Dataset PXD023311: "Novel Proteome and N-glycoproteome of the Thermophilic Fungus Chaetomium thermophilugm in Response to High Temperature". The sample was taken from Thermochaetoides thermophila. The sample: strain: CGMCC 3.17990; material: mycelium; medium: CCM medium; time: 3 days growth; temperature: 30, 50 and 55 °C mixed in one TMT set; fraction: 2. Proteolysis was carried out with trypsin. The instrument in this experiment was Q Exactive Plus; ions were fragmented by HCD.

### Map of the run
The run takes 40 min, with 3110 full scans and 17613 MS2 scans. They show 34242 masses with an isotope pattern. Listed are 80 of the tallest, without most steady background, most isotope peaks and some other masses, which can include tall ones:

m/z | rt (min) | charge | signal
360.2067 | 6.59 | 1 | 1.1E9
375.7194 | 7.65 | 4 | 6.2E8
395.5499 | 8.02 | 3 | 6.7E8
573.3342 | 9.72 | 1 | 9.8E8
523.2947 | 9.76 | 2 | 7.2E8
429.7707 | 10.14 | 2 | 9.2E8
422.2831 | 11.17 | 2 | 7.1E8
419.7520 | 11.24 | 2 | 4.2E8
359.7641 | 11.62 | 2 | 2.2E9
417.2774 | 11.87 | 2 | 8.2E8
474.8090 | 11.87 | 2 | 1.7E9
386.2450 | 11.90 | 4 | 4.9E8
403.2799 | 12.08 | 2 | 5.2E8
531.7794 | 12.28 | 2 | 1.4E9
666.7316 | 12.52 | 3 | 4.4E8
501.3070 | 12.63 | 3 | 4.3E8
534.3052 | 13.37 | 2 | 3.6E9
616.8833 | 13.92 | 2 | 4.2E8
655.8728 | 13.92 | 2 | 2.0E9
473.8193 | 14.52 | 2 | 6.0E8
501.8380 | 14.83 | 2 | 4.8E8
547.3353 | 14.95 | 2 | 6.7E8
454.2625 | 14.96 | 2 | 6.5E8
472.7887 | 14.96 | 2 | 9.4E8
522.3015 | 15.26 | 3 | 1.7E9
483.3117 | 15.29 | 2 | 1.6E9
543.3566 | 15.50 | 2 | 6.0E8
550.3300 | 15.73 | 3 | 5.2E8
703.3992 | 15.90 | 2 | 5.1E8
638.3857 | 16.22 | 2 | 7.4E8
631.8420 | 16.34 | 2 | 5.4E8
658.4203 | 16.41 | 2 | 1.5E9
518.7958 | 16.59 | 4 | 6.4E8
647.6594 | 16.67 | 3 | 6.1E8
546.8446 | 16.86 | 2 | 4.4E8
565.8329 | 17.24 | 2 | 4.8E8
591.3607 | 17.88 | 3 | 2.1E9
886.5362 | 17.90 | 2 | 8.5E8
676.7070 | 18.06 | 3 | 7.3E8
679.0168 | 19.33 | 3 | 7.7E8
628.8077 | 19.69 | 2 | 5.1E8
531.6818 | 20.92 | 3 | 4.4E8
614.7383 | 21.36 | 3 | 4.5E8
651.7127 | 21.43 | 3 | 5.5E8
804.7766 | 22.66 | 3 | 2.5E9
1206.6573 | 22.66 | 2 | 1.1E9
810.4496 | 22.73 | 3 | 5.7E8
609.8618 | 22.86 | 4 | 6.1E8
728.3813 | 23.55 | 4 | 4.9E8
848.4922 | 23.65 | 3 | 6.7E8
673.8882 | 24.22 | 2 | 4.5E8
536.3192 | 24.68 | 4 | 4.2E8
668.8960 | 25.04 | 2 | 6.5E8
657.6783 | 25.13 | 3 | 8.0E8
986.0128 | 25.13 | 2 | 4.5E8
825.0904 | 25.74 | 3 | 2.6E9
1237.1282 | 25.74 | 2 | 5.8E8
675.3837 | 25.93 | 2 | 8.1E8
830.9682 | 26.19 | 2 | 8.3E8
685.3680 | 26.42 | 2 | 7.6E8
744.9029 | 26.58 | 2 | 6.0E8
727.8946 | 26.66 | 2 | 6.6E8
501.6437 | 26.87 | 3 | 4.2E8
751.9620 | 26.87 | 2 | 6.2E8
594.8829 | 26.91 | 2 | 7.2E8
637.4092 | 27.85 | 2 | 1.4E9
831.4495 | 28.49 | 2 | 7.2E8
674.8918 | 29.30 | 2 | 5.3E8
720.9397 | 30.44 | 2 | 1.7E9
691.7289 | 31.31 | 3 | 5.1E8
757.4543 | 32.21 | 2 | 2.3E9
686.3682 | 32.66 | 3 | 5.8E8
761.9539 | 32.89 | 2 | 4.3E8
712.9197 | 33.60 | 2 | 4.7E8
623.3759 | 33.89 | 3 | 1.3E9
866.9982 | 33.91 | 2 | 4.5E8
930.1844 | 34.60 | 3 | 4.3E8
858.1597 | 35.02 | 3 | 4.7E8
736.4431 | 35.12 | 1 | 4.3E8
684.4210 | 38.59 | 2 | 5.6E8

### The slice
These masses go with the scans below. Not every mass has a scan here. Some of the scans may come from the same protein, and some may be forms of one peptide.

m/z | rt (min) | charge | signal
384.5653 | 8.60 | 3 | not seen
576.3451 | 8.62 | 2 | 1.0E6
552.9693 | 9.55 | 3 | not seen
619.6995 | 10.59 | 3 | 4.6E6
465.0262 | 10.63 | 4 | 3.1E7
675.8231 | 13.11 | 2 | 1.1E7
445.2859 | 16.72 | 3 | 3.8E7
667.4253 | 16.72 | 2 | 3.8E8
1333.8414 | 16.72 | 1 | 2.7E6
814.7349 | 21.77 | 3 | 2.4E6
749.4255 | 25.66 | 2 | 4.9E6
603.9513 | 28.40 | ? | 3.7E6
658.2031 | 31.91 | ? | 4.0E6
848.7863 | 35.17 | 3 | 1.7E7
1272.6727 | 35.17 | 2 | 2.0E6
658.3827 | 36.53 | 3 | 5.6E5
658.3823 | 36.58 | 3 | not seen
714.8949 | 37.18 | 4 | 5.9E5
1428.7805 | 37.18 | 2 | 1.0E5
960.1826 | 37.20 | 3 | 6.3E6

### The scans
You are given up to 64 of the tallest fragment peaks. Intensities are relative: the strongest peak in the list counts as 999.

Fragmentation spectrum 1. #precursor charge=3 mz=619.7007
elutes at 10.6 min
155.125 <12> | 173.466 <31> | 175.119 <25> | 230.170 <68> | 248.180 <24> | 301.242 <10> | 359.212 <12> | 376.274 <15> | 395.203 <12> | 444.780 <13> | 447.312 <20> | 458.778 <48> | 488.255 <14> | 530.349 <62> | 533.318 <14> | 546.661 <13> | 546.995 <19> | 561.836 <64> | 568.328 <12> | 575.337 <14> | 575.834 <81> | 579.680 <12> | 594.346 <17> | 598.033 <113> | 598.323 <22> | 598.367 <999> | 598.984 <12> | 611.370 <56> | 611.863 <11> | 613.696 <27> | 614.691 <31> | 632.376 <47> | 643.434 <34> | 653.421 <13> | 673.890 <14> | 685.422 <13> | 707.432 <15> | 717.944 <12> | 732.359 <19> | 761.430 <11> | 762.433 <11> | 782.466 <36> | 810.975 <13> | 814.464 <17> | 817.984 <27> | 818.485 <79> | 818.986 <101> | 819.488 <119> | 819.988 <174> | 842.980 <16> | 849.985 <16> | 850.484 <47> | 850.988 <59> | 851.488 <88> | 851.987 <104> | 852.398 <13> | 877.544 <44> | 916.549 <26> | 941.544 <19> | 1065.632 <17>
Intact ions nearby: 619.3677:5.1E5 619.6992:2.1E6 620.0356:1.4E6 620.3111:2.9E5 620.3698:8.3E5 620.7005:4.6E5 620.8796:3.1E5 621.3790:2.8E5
Best match: [+229.1629]-EEAK[+229.1629]PHIM[+15.9949]AK[+229.1629] [90%]
From: 2-methylcitrate dehydratase-like protein (CTHT_0013170, G0S1D1, Chaetomium thermophilum)
Fragment ions:
376.27	y1
447.31	y2
594.35	y3
707.43	y4
941.54	y6
685.42	y8^2+
359.21	b1
488.26	b2
916.55	b4
458.78	b4^2+
575.83	b6^2+
632.38	b7^2+
530.35	y3-64
643.43	y4-64
877.54	y6-64
653.42	y8-64^2+
598.37	prec-64^3+
613.70	prec-18^3+
230.17	cleaved tag

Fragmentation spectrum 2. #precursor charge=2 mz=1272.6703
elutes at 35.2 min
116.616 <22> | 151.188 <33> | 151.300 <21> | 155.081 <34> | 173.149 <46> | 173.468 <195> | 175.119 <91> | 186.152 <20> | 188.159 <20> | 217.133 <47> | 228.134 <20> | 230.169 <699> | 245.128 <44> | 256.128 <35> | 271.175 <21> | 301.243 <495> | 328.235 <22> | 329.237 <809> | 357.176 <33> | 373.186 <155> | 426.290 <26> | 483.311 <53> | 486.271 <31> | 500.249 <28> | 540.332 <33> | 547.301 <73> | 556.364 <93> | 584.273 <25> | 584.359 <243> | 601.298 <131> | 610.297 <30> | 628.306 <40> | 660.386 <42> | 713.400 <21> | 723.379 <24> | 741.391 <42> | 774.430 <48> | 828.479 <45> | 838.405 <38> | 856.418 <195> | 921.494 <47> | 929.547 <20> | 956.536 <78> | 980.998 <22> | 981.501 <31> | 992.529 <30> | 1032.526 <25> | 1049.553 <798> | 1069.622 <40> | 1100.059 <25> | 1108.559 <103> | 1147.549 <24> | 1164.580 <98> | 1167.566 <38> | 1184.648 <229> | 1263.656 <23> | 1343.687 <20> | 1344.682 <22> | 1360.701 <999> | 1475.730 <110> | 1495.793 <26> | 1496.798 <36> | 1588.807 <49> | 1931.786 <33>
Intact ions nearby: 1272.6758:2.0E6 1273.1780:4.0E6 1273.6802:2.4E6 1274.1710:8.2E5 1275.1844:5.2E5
Best match: [+229.1629]-VPGTPFQLDPVN[+0.9840]GAFNIGAMIR [99%]
From: 2-methylcitrate dehydratase-like protein (CTHT_0013170, G0S1D1, Chaetomium thermophilum)
Fragment ions:
175.12	y1
547.30	y5
660.39	y6
774.43	y7
921.49	y8
992.53	y9
1049.55	y10
1164.58	y11
1263.66	y12
1360.70	y13
1475.73	y14
1588.81	y15
981.00	y18^2+
1108.56	y21^2+
329.24	b1
426.29	b2
483.31	b3
584.36	b4
828.48	b6
956.54	b7
1069.62	b8
1184.65	b9
1495.79	b12
271.18	y2-17
1032.53	y10-17
1147.55	y11-17
301.24	a1
556.36	a4
155.08	int(PG)
217.13	int(PF-28)
228.13	int(NI)
245.13	int(PF)
256.13	int(PGT)
357.18	int(QLD)
373.19	int(PFQ)
486.27	int(PFQL)
500.25	int(PGTPF)
601.30	int(PFQLD)
628.31	int(PGTPFQ)
230.17	cleaved tag
981.50	y18^2+ isotope
1496.80	b12 isotope

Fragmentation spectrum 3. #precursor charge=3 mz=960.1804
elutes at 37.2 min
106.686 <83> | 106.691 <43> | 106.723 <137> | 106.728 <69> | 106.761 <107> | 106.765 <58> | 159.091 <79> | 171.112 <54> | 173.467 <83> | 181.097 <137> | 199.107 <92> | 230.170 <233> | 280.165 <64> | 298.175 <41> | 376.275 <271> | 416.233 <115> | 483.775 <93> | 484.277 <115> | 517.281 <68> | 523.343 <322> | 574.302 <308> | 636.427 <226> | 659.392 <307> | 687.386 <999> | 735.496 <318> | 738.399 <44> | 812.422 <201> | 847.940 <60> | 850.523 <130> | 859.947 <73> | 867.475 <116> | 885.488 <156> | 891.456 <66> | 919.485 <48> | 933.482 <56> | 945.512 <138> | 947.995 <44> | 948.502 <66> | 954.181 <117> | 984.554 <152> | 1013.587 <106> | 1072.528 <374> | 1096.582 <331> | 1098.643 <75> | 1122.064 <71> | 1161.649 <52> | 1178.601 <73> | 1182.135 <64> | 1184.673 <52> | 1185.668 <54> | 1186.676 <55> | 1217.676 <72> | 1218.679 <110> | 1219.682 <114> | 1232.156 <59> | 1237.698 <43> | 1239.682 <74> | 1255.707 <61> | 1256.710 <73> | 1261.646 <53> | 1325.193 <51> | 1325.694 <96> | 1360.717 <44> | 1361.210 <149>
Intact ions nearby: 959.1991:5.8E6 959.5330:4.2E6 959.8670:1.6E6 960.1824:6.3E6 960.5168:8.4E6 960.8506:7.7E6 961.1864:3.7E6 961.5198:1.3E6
Best match: not identified

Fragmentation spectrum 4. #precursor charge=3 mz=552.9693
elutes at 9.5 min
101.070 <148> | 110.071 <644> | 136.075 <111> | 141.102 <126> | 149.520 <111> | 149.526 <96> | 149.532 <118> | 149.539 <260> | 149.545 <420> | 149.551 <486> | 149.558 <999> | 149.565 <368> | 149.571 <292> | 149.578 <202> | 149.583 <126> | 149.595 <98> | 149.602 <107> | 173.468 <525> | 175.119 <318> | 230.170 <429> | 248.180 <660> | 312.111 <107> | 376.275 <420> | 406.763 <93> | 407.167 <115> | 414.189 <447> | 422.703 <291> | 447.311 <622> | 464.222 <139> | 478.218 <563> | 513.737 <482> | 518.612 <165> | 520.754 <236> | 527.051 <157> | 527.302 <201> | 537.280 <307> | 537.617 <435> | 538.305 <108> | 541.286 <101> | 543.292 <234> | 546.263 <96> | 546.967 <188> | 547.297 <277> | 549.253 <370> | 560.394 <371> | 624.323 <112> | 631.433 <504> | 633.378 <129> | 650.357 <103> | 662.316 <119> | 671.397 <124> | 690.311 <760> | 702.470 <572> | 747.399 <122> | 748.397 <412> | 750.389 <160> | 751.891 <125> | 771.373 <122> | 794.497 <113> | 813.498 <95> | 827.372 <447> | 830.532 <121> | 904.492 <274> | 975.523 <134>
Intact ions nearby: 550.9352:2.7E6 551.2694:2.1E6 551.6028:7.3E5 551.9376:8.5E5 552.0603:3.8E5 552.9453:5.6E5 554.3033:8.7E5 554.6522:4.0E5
Best match: [+229.1629]-DESEHQAAIAK[+229.1629] [99%]
From: Uncharacterized protein (CTHT_0064360, G0SEN3, Chaetomium thermophilum)
Fragment ions:
376.28	y1
447.31	y2
560.39	y3
631.43	y4
702.47	y5
830.53	y6
690.31	b4
827.37	b5
414.19	b5^2+
478.22	b6^2+
513.74	b7^2+
549.25	b8^2+
813.50	y6-17
662.32	a4
546.97	prec-18^3+
547.30	prec-17^3+
101.07	Q immonium
110.07	H immonium
230.17	cleaved tag

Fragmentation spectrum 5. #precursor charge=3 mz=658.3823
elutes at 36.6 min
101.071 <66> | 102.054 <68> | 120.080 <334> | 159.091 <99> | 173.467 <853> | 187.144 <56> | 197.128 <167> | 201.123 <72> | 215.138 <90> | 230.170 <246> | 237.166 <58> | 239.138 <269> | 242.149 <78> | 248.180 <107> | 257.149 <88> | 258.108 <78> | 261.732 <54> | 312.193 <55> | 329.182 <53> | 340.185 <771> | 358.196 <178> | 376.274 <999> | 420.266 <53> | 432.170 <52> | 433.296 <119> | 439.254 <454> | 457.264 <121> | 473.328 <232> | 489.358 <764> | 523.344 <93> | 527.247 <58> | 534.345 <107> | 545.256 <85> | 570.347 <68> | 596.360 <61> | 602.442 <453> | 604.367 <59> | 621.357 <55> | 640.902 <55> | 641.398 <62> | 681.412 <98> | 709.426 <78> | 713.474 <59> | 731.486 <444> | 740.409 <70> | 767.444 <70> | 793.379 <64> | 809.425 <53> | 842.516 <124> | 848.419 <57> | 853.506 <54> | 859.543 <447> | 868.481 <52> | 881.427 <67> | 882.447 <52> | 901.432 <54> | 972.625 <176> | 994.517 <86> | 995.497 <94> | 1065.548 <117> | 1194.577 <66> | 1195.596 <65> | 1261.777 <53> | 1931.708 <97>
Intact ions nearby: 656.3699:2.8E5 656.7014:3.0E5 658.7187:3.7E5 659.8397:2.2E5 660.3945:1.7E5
Best match: [+42.0106]-TLTVLTDSQIQELLK[+229.1629] [99%]
From: Ornithine cyclodeaminase-like protein (CTHT_0042530, G0SAJ7, Chaetomium thermophilum)
Fragment ions:
376.27	y1
489.36	y2
602.44	y3
731.49	y4
859.54	y5
972.63	y6
257.15	b2
358.20	b3
457.26	b4
570.35	b5
713.47	y4-18
842.52	y5-17
239.14	b2-18
340.19	b3-18
439.25	b4-18
187.14	int(LT-28)
197.13	int(LT-18)
201.12	int(TV)
215.14	int(LT)
242.15	int(QI)
258.11	int(QE)
329.18	int(SQI)
432.17	int(TDSQ)
101.07	Q immonium
102.05	E immonium
230.17	cleaved tag

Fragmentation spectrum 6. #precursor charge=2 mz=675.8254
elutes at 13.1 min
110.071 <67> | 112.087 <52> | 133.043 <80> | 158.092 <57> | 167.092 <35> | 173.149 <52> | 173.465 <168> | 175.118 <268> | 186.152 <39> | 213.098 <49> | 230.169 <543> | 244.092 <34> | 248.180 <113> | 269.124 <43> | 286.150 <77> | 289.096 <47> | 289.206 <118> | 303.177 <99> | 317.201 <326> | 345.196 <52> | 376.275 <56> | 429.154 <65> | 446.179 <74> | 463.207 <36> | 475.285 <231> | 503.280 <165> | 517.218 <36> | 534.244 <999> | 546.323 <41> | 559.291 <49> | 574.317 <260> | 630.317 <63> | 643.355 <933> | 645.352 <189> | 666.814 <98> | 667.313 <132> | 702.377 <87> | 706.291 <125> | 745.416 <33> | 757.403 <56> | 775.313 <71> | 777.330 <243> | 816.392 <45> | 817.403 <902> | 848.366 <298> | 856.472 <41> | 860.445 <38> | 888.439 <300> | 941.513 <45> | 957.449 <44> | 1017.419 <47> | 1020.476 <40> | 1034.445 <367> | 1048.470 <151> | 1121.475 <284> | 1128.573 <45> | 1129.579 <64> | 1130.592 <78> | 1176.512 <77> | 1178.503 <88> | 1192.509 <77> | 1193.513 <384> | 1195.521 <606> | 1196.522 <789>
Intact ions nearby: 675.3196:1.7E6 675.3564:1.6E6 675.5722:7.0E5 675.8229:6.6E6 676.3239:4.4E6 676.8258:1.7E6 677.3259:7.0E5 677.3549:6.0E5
Best match: [+229.1629]-SWAAGDAC[+57.0215]QR [99%]
From: 2-methylcitrate dehydratase-like protein (CTHT_0013170, G0S1D1, Chaetomium thermophilum)
Fragment ions:
175.12	y1
303.18	y2
463.21	y3
534.24	y4
706.29	y6
777.33	y7
848.37	y8
1034.45	y9
317.20	b1
503.28	b2
574.32	b3
645.35	b4
702.38	b5
817.40	b6
888.44	b7
1048.47	b8
158.09	y1-17
286.15	y2-17
446.18	y3-17
517.22	y4-17
1017.42	y9-17
289.21	a1
475.29	a2
546.32	a3
860.45	a7
1020.48	a8
666.81	prec-18^2+
667.31	prec-17^2+
244.09	int(AGD)
289.10	int(C[+57.0215]Q)
112.09	R-17 immonium
133.04	C(cam) immonium
230.17	cleaved tag

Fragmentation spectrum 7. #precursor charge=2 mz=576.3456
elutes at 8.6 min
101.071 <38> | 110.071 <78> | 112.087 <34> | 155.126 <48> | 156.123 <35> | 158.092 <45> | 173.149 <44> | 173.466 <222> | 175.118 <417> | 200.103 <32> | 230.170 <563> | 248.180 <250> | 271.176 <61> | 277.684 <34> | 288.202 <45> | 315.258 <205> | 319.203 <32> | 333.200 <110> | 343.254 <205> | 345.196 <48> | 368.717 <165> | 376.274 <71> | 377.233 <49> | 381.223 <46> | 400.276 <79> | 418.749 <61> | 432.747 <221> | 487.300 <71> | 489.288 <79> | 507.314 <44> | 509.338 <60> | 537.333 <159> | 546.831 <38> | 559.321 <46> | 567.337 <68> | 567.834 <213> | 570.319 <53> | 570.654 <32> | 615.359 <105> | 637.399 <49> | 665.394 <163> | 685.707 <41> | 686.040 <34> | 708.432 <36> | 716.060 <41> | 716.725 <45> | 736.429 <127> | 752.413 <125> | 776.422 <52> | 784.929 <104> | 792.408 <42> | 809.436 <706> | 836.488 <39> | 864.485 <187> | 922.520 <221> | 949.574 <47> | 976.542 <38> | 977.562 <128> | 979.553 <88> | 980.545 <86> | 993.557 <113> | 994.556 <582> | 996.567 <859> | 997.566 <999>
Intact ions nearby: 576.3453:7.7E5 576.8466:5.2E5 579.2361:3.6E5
Best match: [+229.1629]-IGHQAQLR [99%]
From: ferric-chelate reductase (NADPH) (CTHT_0039940, G0S8Q2, Chaetomium thermophilum)
Fragment ions:
175.12	y1
288.20	y2
487.30	y4
615.36	y5
752.41	y6
809.44	y7
343.25	b1
400.28	b2
537.33	b3
665.39	b4
333.20	b4^2+
736.43	b5
368.72	b5^2+
864.49	b6
432.75	b6^2+
977.56	b7
489.29	b7^2+
158.09	y1-17
271.18	y2-17
792.41	y7-17
315.26	a1
509.34	a3
637.40	a4
708.43	a5
836.49	a6
949.57	a7
567.34	prec-18^2+
567.83	prec-17^2+
200.10	int(QA)
101.07	Q immonium
110.07	H immonium
112.09	R-17 immonium
230.17	cleaved tag

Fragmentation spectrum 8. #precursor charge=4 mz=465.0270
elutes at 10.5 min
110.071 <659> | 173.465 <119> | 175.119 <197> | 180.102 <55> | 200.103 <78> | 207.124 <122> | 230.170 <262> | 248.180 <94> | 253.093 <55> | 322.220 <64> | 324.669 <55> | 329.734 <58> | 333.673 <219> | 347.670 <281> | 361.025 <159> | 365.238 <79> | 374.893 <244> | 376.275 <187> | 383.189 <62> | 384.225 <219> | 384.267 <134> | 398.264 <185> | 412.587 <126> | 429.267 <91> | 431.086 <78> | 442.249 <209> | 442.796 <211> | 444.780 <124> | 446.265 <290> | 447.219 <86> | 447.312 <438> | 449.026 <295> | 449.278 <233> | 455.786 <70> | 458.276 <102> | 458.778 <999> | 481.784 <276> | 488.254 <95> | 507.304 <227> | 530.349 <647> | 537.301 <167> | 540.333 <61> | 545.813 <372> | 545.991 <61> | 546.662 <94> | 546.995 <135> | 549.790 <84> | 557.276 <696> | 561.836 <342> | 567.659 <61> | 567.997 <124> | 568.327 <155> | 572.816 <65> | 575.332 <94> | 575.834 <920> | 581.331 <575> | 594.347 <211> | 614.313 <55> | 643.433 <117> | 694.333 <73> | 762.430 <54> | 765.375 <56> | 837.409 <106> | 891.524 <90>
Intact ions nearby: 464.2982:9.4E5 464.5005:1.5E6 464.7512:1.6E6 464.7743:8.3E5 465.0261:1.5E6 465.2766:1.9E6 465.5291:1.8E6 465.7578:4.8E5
Same neutral mass as scan 1, at another charge and at about the same time. The peaks in common include that scan's b2, b4^2+, b6^2+, y1, y2 and y3.
Best match: [+229.1629]-EEAK[+229.1629]PHIM[+15.9949]AK[+229.1629] [99%]
From: 2-methylcitrate dehydratase-like protein (CTHT_0013170, G0S1D1, Chaetomium thermophilum)
Fragment ions:
376.28	y1
447.31	y2
594.35	y3
488.25	b2
458.78	b4^2+
507.30	b5^2+
575.83	b6^2+
384.23	b6^3+
530.35	y3-64
643.43	y4-64
449.03	prec-64^4+
110.07	H immonium
230.17	cleaved tag
449.28	prec-64^4+ isotope

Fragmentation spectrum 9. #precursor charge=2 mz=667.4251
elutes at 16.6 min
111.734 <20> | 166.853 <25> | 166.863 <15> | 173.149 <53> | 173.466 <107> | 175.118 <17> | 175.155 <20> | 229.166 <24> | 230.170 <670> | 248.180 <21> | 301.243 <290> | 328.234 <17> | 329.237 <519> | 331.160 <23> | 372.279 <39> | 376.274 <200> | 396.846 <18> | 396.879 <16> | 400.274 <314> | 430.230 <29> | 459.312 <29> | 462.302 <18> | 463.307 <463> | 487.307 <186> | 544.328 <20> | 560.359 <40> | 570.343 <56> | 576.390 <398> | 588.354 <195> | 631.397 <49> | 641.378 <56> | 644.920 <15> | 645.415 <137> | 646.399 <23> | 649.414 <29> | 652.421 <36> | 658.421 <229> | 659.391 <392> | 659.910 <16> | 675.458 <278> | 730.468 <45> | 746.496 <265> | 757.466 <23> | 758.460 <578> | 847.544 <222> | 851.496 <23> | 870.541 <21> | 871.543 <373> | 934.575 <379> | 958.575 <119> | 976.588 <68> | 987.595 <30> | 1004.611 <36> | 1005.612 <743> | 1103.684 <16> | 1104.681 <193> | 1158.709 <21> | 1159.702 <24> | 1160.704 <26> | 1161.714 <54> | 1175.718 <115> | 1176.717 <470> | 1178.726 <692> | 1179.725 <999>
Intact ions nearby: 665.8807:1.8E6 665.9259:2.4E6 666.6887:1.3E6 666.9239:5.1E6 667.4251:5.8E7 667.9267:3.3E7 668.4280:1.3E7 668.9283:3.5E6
Best match: [+229.1629]-VASTAVISK[+229.1629] [99%]
From: 2-methylcitrate dehydratase-like protein (CTHT_0013170, G0S1D1, Chaetomium thermophilum)
Fragment ions:
376.27	y1
463.31	y2
576.39	y3
675.46	y4
746.50	y5
847.54	y6
934.58	y7
1005.61	y8
329.24	b1
400.27	b2
487.31	b3
588.35	b4
659.39	b5
758.46	b6
871.54	b7
958.58	b8
987.60	y8-18
570.34	b4-18
641.38	b5-18
301.24	a1
372.28	a2
459.31	a3
560.36	a4
631.40	a5
730.47	a6
658.42	prec-18^2+
331.16	int(ASTA)
230.17	cleaved tag

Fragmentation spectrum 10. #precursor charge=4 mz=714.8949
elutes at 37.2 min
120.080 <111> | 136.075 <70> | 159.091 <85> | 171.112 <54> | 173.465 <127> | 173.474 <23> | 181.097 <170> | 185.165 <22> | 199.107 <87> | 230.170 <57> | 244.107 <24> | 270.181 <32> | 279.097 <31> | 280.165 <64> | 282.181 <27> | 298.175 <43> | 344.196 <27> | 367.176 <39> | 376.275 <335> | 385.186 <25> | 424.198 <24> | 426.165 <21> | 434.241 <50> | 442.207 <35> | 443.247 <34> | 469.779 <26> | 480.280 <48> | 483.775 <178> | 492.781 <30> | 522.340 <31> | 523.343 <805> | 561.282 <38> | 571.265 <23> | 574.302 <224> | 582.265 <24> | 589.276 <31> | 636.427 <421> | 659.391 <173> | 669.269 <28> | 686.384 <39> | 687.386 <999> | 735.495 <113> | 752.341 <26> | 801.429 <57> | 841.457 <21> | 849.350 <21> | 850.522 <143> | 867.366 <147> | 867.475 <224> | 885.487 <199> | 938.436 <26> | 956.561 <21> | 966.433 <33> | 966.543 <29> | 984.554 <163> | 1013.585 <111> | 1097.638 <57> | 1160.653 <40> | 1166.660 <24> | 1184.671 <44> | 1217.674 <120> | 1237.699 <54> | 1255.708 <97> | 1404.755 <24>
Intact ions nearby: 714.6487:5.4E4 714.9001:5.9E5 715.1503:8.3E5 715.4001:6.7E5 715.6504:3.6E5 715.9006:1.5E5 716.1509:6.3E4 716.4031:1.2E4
Best match: [+229.1629]-GETGIPTVLSAPTWGFYDVLFK[+229.1629] [99%]
From: 2-methylcitrate dehydratase-like protein (CTHT_0013170, G0S1D1, Chaetomium thermophilum)
Fragment ions:
376.28	y1
523.34	y2
636.43	y3
735.50	y4
850.52	y5
1013.59	y6
1160.65	y7
1217.67	y8
801.43	y11^2+
574.30	b4
687.39	b5
885.49	b7
984.55	b8
1097.64	b9
1184.67	b10
1255.71	b11
867.48	b7-18
966.54	b8-18
1166.66	b10-18
1237.70	b11-18
659.39	a5
956.56	a8
171.11	int(GI)
181.10	int(PT-18)
199.11	int(PT)
244.11	int(WG)
279.10	int(YD)
280.17	int(PTV-18)
298.18	int(PTV)
367.18	int(PTW-18)
385.19	int(PTW)
426.17	int(FYD)
442.21	int(PTWG)
589.28	int(PTWGF)
752.34	int(PTWGFY)
120.08	F immonium
136.08	Y immonium
159.09	W immonium
230.17	cleaved tag

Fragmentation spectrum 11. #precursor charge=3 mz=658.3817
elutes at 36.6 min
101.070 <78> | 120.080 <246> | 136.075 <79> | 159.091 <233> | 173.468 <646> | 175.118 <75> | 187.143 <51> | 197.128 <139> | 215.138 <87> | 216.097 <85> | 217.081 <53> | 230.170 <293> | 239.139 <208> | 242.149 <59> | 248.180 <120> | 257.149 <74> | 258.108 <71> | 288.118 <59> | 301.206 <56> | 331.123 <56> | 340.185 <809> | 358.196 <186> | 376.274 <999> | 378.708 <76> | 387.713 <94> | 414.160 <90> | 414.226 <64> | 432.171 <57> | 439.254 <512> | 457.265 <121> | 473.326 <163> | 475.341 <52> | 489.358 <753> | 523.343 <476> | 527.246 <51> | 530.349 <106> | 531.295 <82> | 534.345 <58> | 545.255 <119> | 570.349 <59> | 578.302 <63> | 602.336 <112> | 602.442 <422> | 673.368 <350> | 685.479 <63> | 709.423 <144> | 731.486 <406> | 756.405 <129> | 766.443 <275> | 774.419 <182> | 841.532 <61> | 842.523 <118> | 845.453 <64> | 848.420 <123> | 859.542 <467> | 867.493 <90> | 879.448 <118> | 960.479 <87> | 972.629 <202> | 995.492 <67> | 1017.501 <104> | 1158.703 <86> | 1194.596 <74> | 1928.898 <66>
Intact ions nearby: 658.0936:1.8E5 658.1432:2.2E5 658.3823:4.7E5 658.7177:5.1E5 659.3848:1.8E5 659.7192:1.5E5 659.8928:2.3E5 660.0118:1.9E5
Same precursor as scan 5 and at about the same time. The peaks in common include that scan's b4, b5, y1, y2, y3, y4, y5 and y6.
Best match: [+42.0106]-TLTVLTDSQIQELLK[+229.1629] [99%]
From: Ornithine cyclodeaminase-like protein (CTHT_0042530, G0SAJ7, Chaetomium thermophilum)
Fragment ions:
376.27	y1
489.36	y2
602.44	y3
731.49	y4
859.54	y5
972.63	y6
257.15	b2
358.20	b3
457.27	b4
570.35	b5
841.53	y5-18
842.52	y5-17
239.14	b2-18
340.19	b3-18
439.25	b4-18
187.14	int(LT-28)
197.13	int(LT-18)
215.14	int(LT)
216.10	int(SQ)
217.08	int(TD)
242.15	int(QI)
258.11	int(QE)
331.12	int(DSQ)
432.17	int(TDSQ)
101.07	Q immonium
230.17	cleaved tag

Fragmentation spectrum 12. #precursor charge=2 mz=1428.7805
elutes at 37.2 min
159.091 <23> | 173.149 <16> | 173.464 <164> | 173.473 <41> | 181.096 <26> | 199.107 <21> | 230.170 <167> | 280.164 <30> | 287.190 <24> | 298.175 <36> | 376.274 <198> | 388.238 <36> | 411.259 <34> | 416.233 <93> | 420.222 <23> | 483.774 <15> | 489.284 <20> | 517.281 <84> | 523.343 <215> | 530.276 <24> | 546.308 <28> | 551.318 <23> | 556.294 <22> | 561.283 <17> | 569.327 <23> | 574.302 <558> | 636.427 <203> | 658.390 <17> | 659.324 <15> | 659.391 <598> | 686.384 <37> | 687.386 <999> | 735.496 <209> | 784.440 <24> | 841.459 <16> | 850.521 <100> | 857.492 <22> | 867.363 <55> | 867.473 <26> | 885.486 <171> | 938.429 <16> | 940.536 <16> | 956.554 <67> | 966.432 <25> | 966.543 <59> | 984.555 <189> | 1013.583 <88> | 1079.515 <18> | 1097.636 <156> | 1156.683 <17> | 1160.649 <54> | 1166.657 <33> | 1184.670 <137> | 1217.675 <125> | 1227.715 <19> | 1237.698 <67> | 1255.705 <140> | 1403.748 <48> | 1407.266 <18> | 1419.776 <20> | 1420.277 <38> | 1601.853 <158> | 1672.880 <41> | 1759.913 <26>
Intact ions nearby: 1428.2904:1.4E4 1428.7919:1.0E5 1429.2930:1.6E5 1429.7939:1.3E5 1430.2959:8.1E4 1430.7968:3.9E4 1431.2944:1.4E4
The same neutral mass as scan 10, in a different charge state and at about the same time. Recurring here: that scan's y1, y2, y3, y4, y5, y6, y7 and y8.
Best match: [+229.1629]-GETGIPTVLSAPTWGFYDVLFK[+229.1629] [99%]
From: 2-methylcitrate dehydratase-like protein (CTHT_0013170, G0S1D1, Chaetomium thermophilum)
Fragment ions:
376.27	y1
523.34	y2
636.43	y3
735.50	y4
850.52	y5
1013.58	y6
1160.65	y7
1217.68	y8
1403.75	y9
1601.85	y11
1672.88	y12
1759.91	y13
287.19	b1
416.23	b2
517.28	b3
574.30	b4
687.39	b5
784.44	b6
885.49	b7
984.56	b8
1097.64	b9
1184.67	b10
1255.71	b11
556.29	b4-18
867.47	b7-18
966.54	b8-18
1166.66	b10-18
1237.70	b11-18
388.24	a2
489.28	a3
546.31	a4
659.39	a5
857.49	a7
956.55	a8
1227.72	a11
1419.78	prec-18^2+
1420.28	prec-17^2+
181.10	int(PT-18)
199.11	int(PT)
280.16	int(PTV-18)
298.18	int(PTV)
411.26	int(IPTV)
569.33	int(PTVLSA)
159.09	W immonium
230.17	cleaved tag

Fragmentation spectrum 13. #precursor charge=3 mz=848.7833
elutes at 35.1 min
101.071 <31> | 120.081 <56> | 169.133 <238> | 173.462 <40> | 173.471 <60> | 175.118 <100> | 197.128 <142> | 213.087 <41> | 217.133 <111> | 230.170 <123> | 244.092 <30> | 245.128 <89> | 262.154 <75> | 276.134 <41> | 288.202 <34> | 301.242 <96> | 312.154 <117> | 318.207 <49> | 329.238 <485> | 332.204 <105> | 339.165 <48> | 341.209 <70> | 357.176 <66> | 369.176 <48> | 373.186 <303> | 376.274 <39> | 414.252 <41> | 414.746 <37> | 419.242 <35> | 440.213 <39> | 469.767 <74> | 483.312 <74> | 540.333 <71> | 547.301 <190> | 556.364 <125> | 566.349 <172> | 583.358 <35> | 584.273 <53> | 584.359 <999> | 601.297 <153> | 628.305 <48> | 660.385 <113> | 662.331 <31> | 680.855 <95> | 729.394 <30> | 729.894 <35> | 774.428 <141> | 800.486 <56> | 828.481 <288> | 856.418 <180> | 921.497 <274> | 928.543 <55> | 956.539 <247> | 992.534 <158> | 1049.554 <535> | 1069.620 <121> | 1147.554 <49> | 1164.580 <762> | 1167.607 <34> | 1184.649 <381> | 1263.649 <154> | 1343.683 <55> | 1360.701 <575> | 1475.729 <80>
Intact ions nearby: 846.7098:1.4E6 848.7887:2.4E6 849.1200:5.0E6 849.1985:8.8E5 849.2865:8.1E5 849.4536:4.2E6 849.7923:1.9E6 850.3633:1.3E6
Same neutral mass as scan 2, at another charge and at about the same time. The peaks in common include scan 2's y7, y8, y9, y10, y11, y12, y13 and y14.
Best match: [+229.1629]-VPGTPFQLDPVN[+0.9840]GAFNIGAMIR [99%]
From: 2-methylcitrate dehydratase-like protein (CTHT_0013170, G0S1D1, Chaetomium thermophilum)
Fragment ions:
175.12	y1
288.20	y2
419.24	y3
547.30	y5
660.39	y6
774.43	y7
921.50	y8
992.53	y9
1049.55	y10
1164.58	y11
1263.65	y12
1360.70	y13
680.86	y13^2+
1475.73	y14
329.24	b1
483.31	b3
584.36	b4
828.48	b6
956.54	b7
1069.62	b8
1184.65	b9
1147.55	y11-17
1343.68	y13-17
566.35	b4-18
301.24	a1
556.36	a4
800.49	a6
928.54	a7
169.13	int(PV-28)
197.13	int(PV)
213.09	int(DP)
217.13	int(PF-28)
244.09	int(N[+0.9840]GA)
245.13	int(PF)
276.13	int(FQ)
312.15	int(DPV)
357.18	int(QLD)
369.18	int(PVN[+0.9840]G)
373.19	int(PFQ)
440.21	int(PVN[+0.9840]GA)
601.30	int(PFQLD)
628.31	int(PGTPFQ)
101.07	Q immonium
120.08	F immonium
230.17	cleaved tag

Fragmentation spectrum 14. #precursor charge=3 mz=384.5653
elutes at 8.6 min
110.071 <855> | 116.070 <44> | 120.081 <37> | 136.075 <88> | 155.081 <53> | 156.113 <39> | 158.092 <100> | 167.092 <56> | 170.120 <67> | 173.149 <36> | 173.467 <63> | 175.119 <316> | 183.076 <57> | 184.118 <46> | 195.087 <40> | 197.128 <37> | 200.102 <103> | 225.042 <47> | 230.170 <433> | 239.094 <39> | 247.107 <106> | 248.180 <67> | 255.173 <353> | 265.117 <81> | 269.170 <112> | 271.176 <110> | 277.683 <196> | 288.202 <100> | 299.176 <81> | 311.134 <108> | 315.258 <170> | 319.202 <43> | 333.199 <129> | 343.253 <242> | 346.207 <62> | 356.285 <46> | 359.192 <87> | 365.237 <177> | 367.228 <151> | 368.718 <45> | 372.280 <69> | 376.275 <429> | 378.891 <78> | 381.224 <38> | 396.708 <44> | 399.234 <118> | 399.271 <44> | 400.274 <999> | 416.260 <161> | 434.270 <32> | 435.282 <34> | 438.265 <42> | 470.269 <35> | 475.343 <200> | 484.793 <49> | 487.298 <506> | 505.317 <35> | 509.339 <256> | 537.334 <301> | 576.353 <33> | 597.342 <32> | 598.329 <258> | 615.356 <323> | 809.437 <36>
The same neutral mass as scan 7, in a different charge state and at about the same time. Shared peaks include that scan's b3, b4^2+, b5^2+, y1, y2, y4, y5 and y7.
Best match: [+229.1629]-IGHQAQLR [99%]
From: ferric-chelate reductase (NADPH) (CTHT_0039940, G0S8Q2, Chaetomium thermophilum)
Fragment ions:
175.12	y1
288.20	y2
416.26	y3
487.30	y4
615.36	y5
809.44	y7
343.25	b1
400.27	b2
537.33	b3
269.17	b3^2+
333.20	b4^2+
368.72	b5^2+
158.09	y1-17
271.18	y2-17
399.23	y3-17
470.27	y4-17
598.33	y5-17
396.71	y7-17^2+
315.26	a1
372.28	a2
509.34	a3
378.89	prec-17^3+
167.09	int(GH-28)
195.09	int(GH)
200.10	int(QA)
110.07	H immonium
230.17	cleaved tag

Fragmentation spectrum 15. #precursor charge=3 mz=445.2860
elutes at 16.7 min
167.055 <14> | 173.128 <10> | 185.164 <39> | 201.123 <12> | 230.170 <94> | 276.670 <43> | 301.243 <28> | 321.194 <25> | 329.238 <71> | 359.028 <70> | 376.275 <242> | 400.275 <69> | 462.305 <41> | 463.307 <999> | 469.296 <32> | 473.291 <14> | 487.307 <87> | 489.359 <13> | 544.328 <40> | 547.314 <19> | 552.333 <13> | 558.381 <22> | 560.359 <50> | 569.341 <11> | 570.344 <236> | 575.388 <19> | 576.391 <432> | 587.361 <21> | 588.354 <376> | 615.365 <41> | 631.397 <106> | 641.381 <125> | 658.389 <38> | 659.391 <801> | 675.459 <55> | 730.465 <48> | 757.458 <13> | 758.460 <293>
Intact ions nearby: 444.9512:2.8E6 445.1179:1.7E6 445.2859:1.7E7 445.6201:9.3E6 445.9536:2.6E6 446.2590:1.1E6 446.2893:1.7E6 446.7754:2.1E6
The same neutral mass as scan 9, in a different charge state and at about the same time. Recurring here: that scan's b3, b4, b5, b6, y1, y2, y3 and y4.
Best match: [+229.1629]-VASTAVISK[+229.1629] [99%]
From: 2-methylcitrate dehydratase-like protein (CTHT_0013170, G0S1D1, Chaetomium thermophilum)
Fragment ions:
376.28	y1
463.31	y2
576.39	y3
675.46	y4
329.24	b1
400.28	b2
487.31	b3
588.35	b4
659.39	b5
758.46	b6
558.38	y3-18
469.30	b3-18
570.34	b4-18
641.38	b5-18
301.24	a1
560.36	a4
631.40	a5
730.47	a6
173.13	int(IS-28)
201.12	int(IS)
230.17	cleaved tag

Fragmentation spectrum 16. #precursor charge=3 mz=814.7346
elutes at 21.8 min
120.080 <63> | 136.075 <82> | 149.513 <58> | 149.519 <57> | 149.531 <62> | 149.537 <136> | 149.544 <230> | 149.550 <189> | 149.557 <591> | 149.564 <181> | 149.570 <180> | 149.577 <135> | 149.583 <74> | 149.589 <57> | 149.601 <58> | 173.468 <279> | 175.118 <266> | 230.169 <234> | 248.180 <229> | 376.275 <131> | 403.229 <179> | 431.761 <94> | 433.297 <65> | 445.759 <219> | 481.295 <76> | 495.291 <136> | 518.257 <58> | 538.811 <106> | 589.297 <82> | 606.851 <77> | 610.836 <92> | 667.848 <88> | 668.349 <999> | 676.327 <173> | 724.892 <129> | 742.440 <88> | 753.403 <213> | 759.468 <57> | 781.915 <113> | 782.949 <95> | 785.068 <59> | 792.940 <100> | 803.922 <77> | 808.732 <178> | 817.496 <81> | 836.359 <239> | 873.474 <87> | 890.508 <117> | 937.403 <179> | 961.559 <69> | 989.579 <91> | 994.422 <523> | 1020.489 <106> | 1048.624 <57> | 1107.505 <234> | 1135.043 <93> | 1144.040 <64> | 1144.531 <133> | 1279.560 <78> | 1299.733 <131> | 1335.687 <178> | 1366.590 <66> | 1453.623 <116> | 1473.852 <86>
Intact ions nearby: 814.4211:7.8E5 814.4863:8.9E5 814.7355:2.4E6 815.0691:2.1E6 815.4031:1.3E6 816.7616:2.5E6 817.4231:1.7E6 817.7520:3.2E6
Best match: [+229.1629]-RPLYMVSSGDLGTC[+57.0215]SADLDR [99%]
From: AAA+ ATPase domain-containing protein (CTHT_0074170, G0SI18, Chaetomium thermophilum)
Fragment ions:
175.12	y1
403.23	y3
518.26	y4
589.30	y5
676.33	y6
836.36	y7
937.40	y8
994.42	y9
1107.51	y10
1279.56	y12
1366.59	y13
1453.62	y14
759.47	b4
890.51	b5
445.76	b5^2+
989.58	b6
495.29	b6^2+
538.81	b7^2+
610.84	b9^2+
1335.69	b10
668.35	b10^2+
724.89	b11^2+
753.40	b12^2+
803.92	b13^2+
1020.49	b17^2+
742.44	b4-17
873.47	b5-17
808.73	prec-18^3+
136.08	Y immonium
230.17	cleaved tag

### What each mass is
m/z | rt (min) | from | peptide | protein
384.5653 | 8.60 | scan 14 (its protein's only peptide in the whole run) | [+229.1629]-IGHQAQLR | ferric-chelate reductase (NADPH) (G0S8Q2) (rests on one peptide)
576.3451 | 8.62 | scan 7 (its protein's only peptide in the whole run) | [+229.1629]-IGHQAQLR | ferric-chelate reductase (NADPH) (G0S8Q2) (rests on one peptide)
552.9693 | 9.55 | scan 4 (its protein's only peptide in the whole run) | [+229.1629]-DESEHQAAIAK[+229.1629] | Uncharacterized protein (G0SEN3) (rests on one peptide)
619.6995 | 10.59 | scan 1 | [+229.1629]-EEAK[+229.1629]PHIM[+15.9949]AK[+229.1629] | 2-methylcitrate dehydratase-like protein (G0S1D1)
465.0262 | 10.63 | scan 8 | [+229.1629]-EEAK[+229.1629]PHIM[+15.9949]AK[+229.1629] | 2-methylcitrate dehydratase-like protein (G0S1D1)
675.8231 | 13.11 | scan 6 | [+229.1629]-SWAAGDAC[+57.0215]QR | 2-methylcitrate dehydratase-like protein (G0S1D1)
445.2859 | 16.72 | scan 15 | [+229.1629]-VASTAVISK[+229.1629] | 2-methylcitrate dehydratase-like protein (G0S1D1)
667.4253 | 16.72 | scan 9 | [+229.1629]-VASTAVISK[+229.1629] | 2-methylcitrate dehydratase-like protein (G0S1D1)
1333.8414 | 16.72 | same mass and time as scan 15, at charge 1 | [+229.1629]-VASTAVISK[+229.1629] | 2-methylcitrate dehydratase-like protein (G0S1D1)
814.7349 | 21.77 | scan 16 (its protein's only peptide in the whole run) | [+229.1629]-RPLYMVSSGDLGTC[+57.0215]SADLDR | AAA+ ATPase domain-containing protein (G0SI18) (rests on one peptide)
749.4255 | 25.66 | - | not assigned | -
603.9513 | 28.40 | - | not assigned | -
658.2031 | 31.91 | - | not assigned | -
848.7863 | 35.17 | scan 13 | [+229.1629]-VPGTPFQLDPVN[+0.9840]GAFNIGAMIR | 2-methylcitrate dehydratase-like protein (G0S1D1)
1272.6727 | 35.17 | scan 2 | [+229.1629]-VPGTPFQLDPVN[+0.9840]GAFNIGAMIR | 2-methylcitrate dehydratase-like protein (G0S1D1)
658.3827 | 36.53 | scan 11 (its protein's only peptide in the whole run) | [+42.0106]-TLTVLTDSQIQELLK[+229.1629] | Ornithine cyclodeaminase-like protein (G0SAJ7) (rests on one peptide)
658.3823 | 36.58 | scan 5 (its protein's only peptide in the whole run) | [+42.0106]-TLTVLTDSQIQELLK[+229.1629] | Ornithine cyclodeaminase-like protein (G0SAJ7) (rests on one peptide)
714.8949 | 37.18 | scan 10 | [+229.1629]-GETGIPTVLSAPTWGFYDVLFK[+229.1629] | 2-methylcitrate dehydratase-like protein (G0S1D1)
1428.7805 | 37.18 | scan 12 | [+229.1629]-GETGIPTVLSAPTWGFYDVLFK[+229.1629] | 2-methylcitrate dehydratase-like protein (G0S1D1)
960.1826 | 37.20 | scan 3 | not assigned | -

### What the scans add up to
- Scans 1, 2, 6, 8, 9, 10, 12, 13 and 15: 5 peptides of 2-methylcitrate dehydratase-like protein (CTHT_0013170, G0S1D1, Chaetomium thermophilum). These scans cover residues 145-166, 250-258, 295-304, 315-336 and 509-518 of its 566 residues.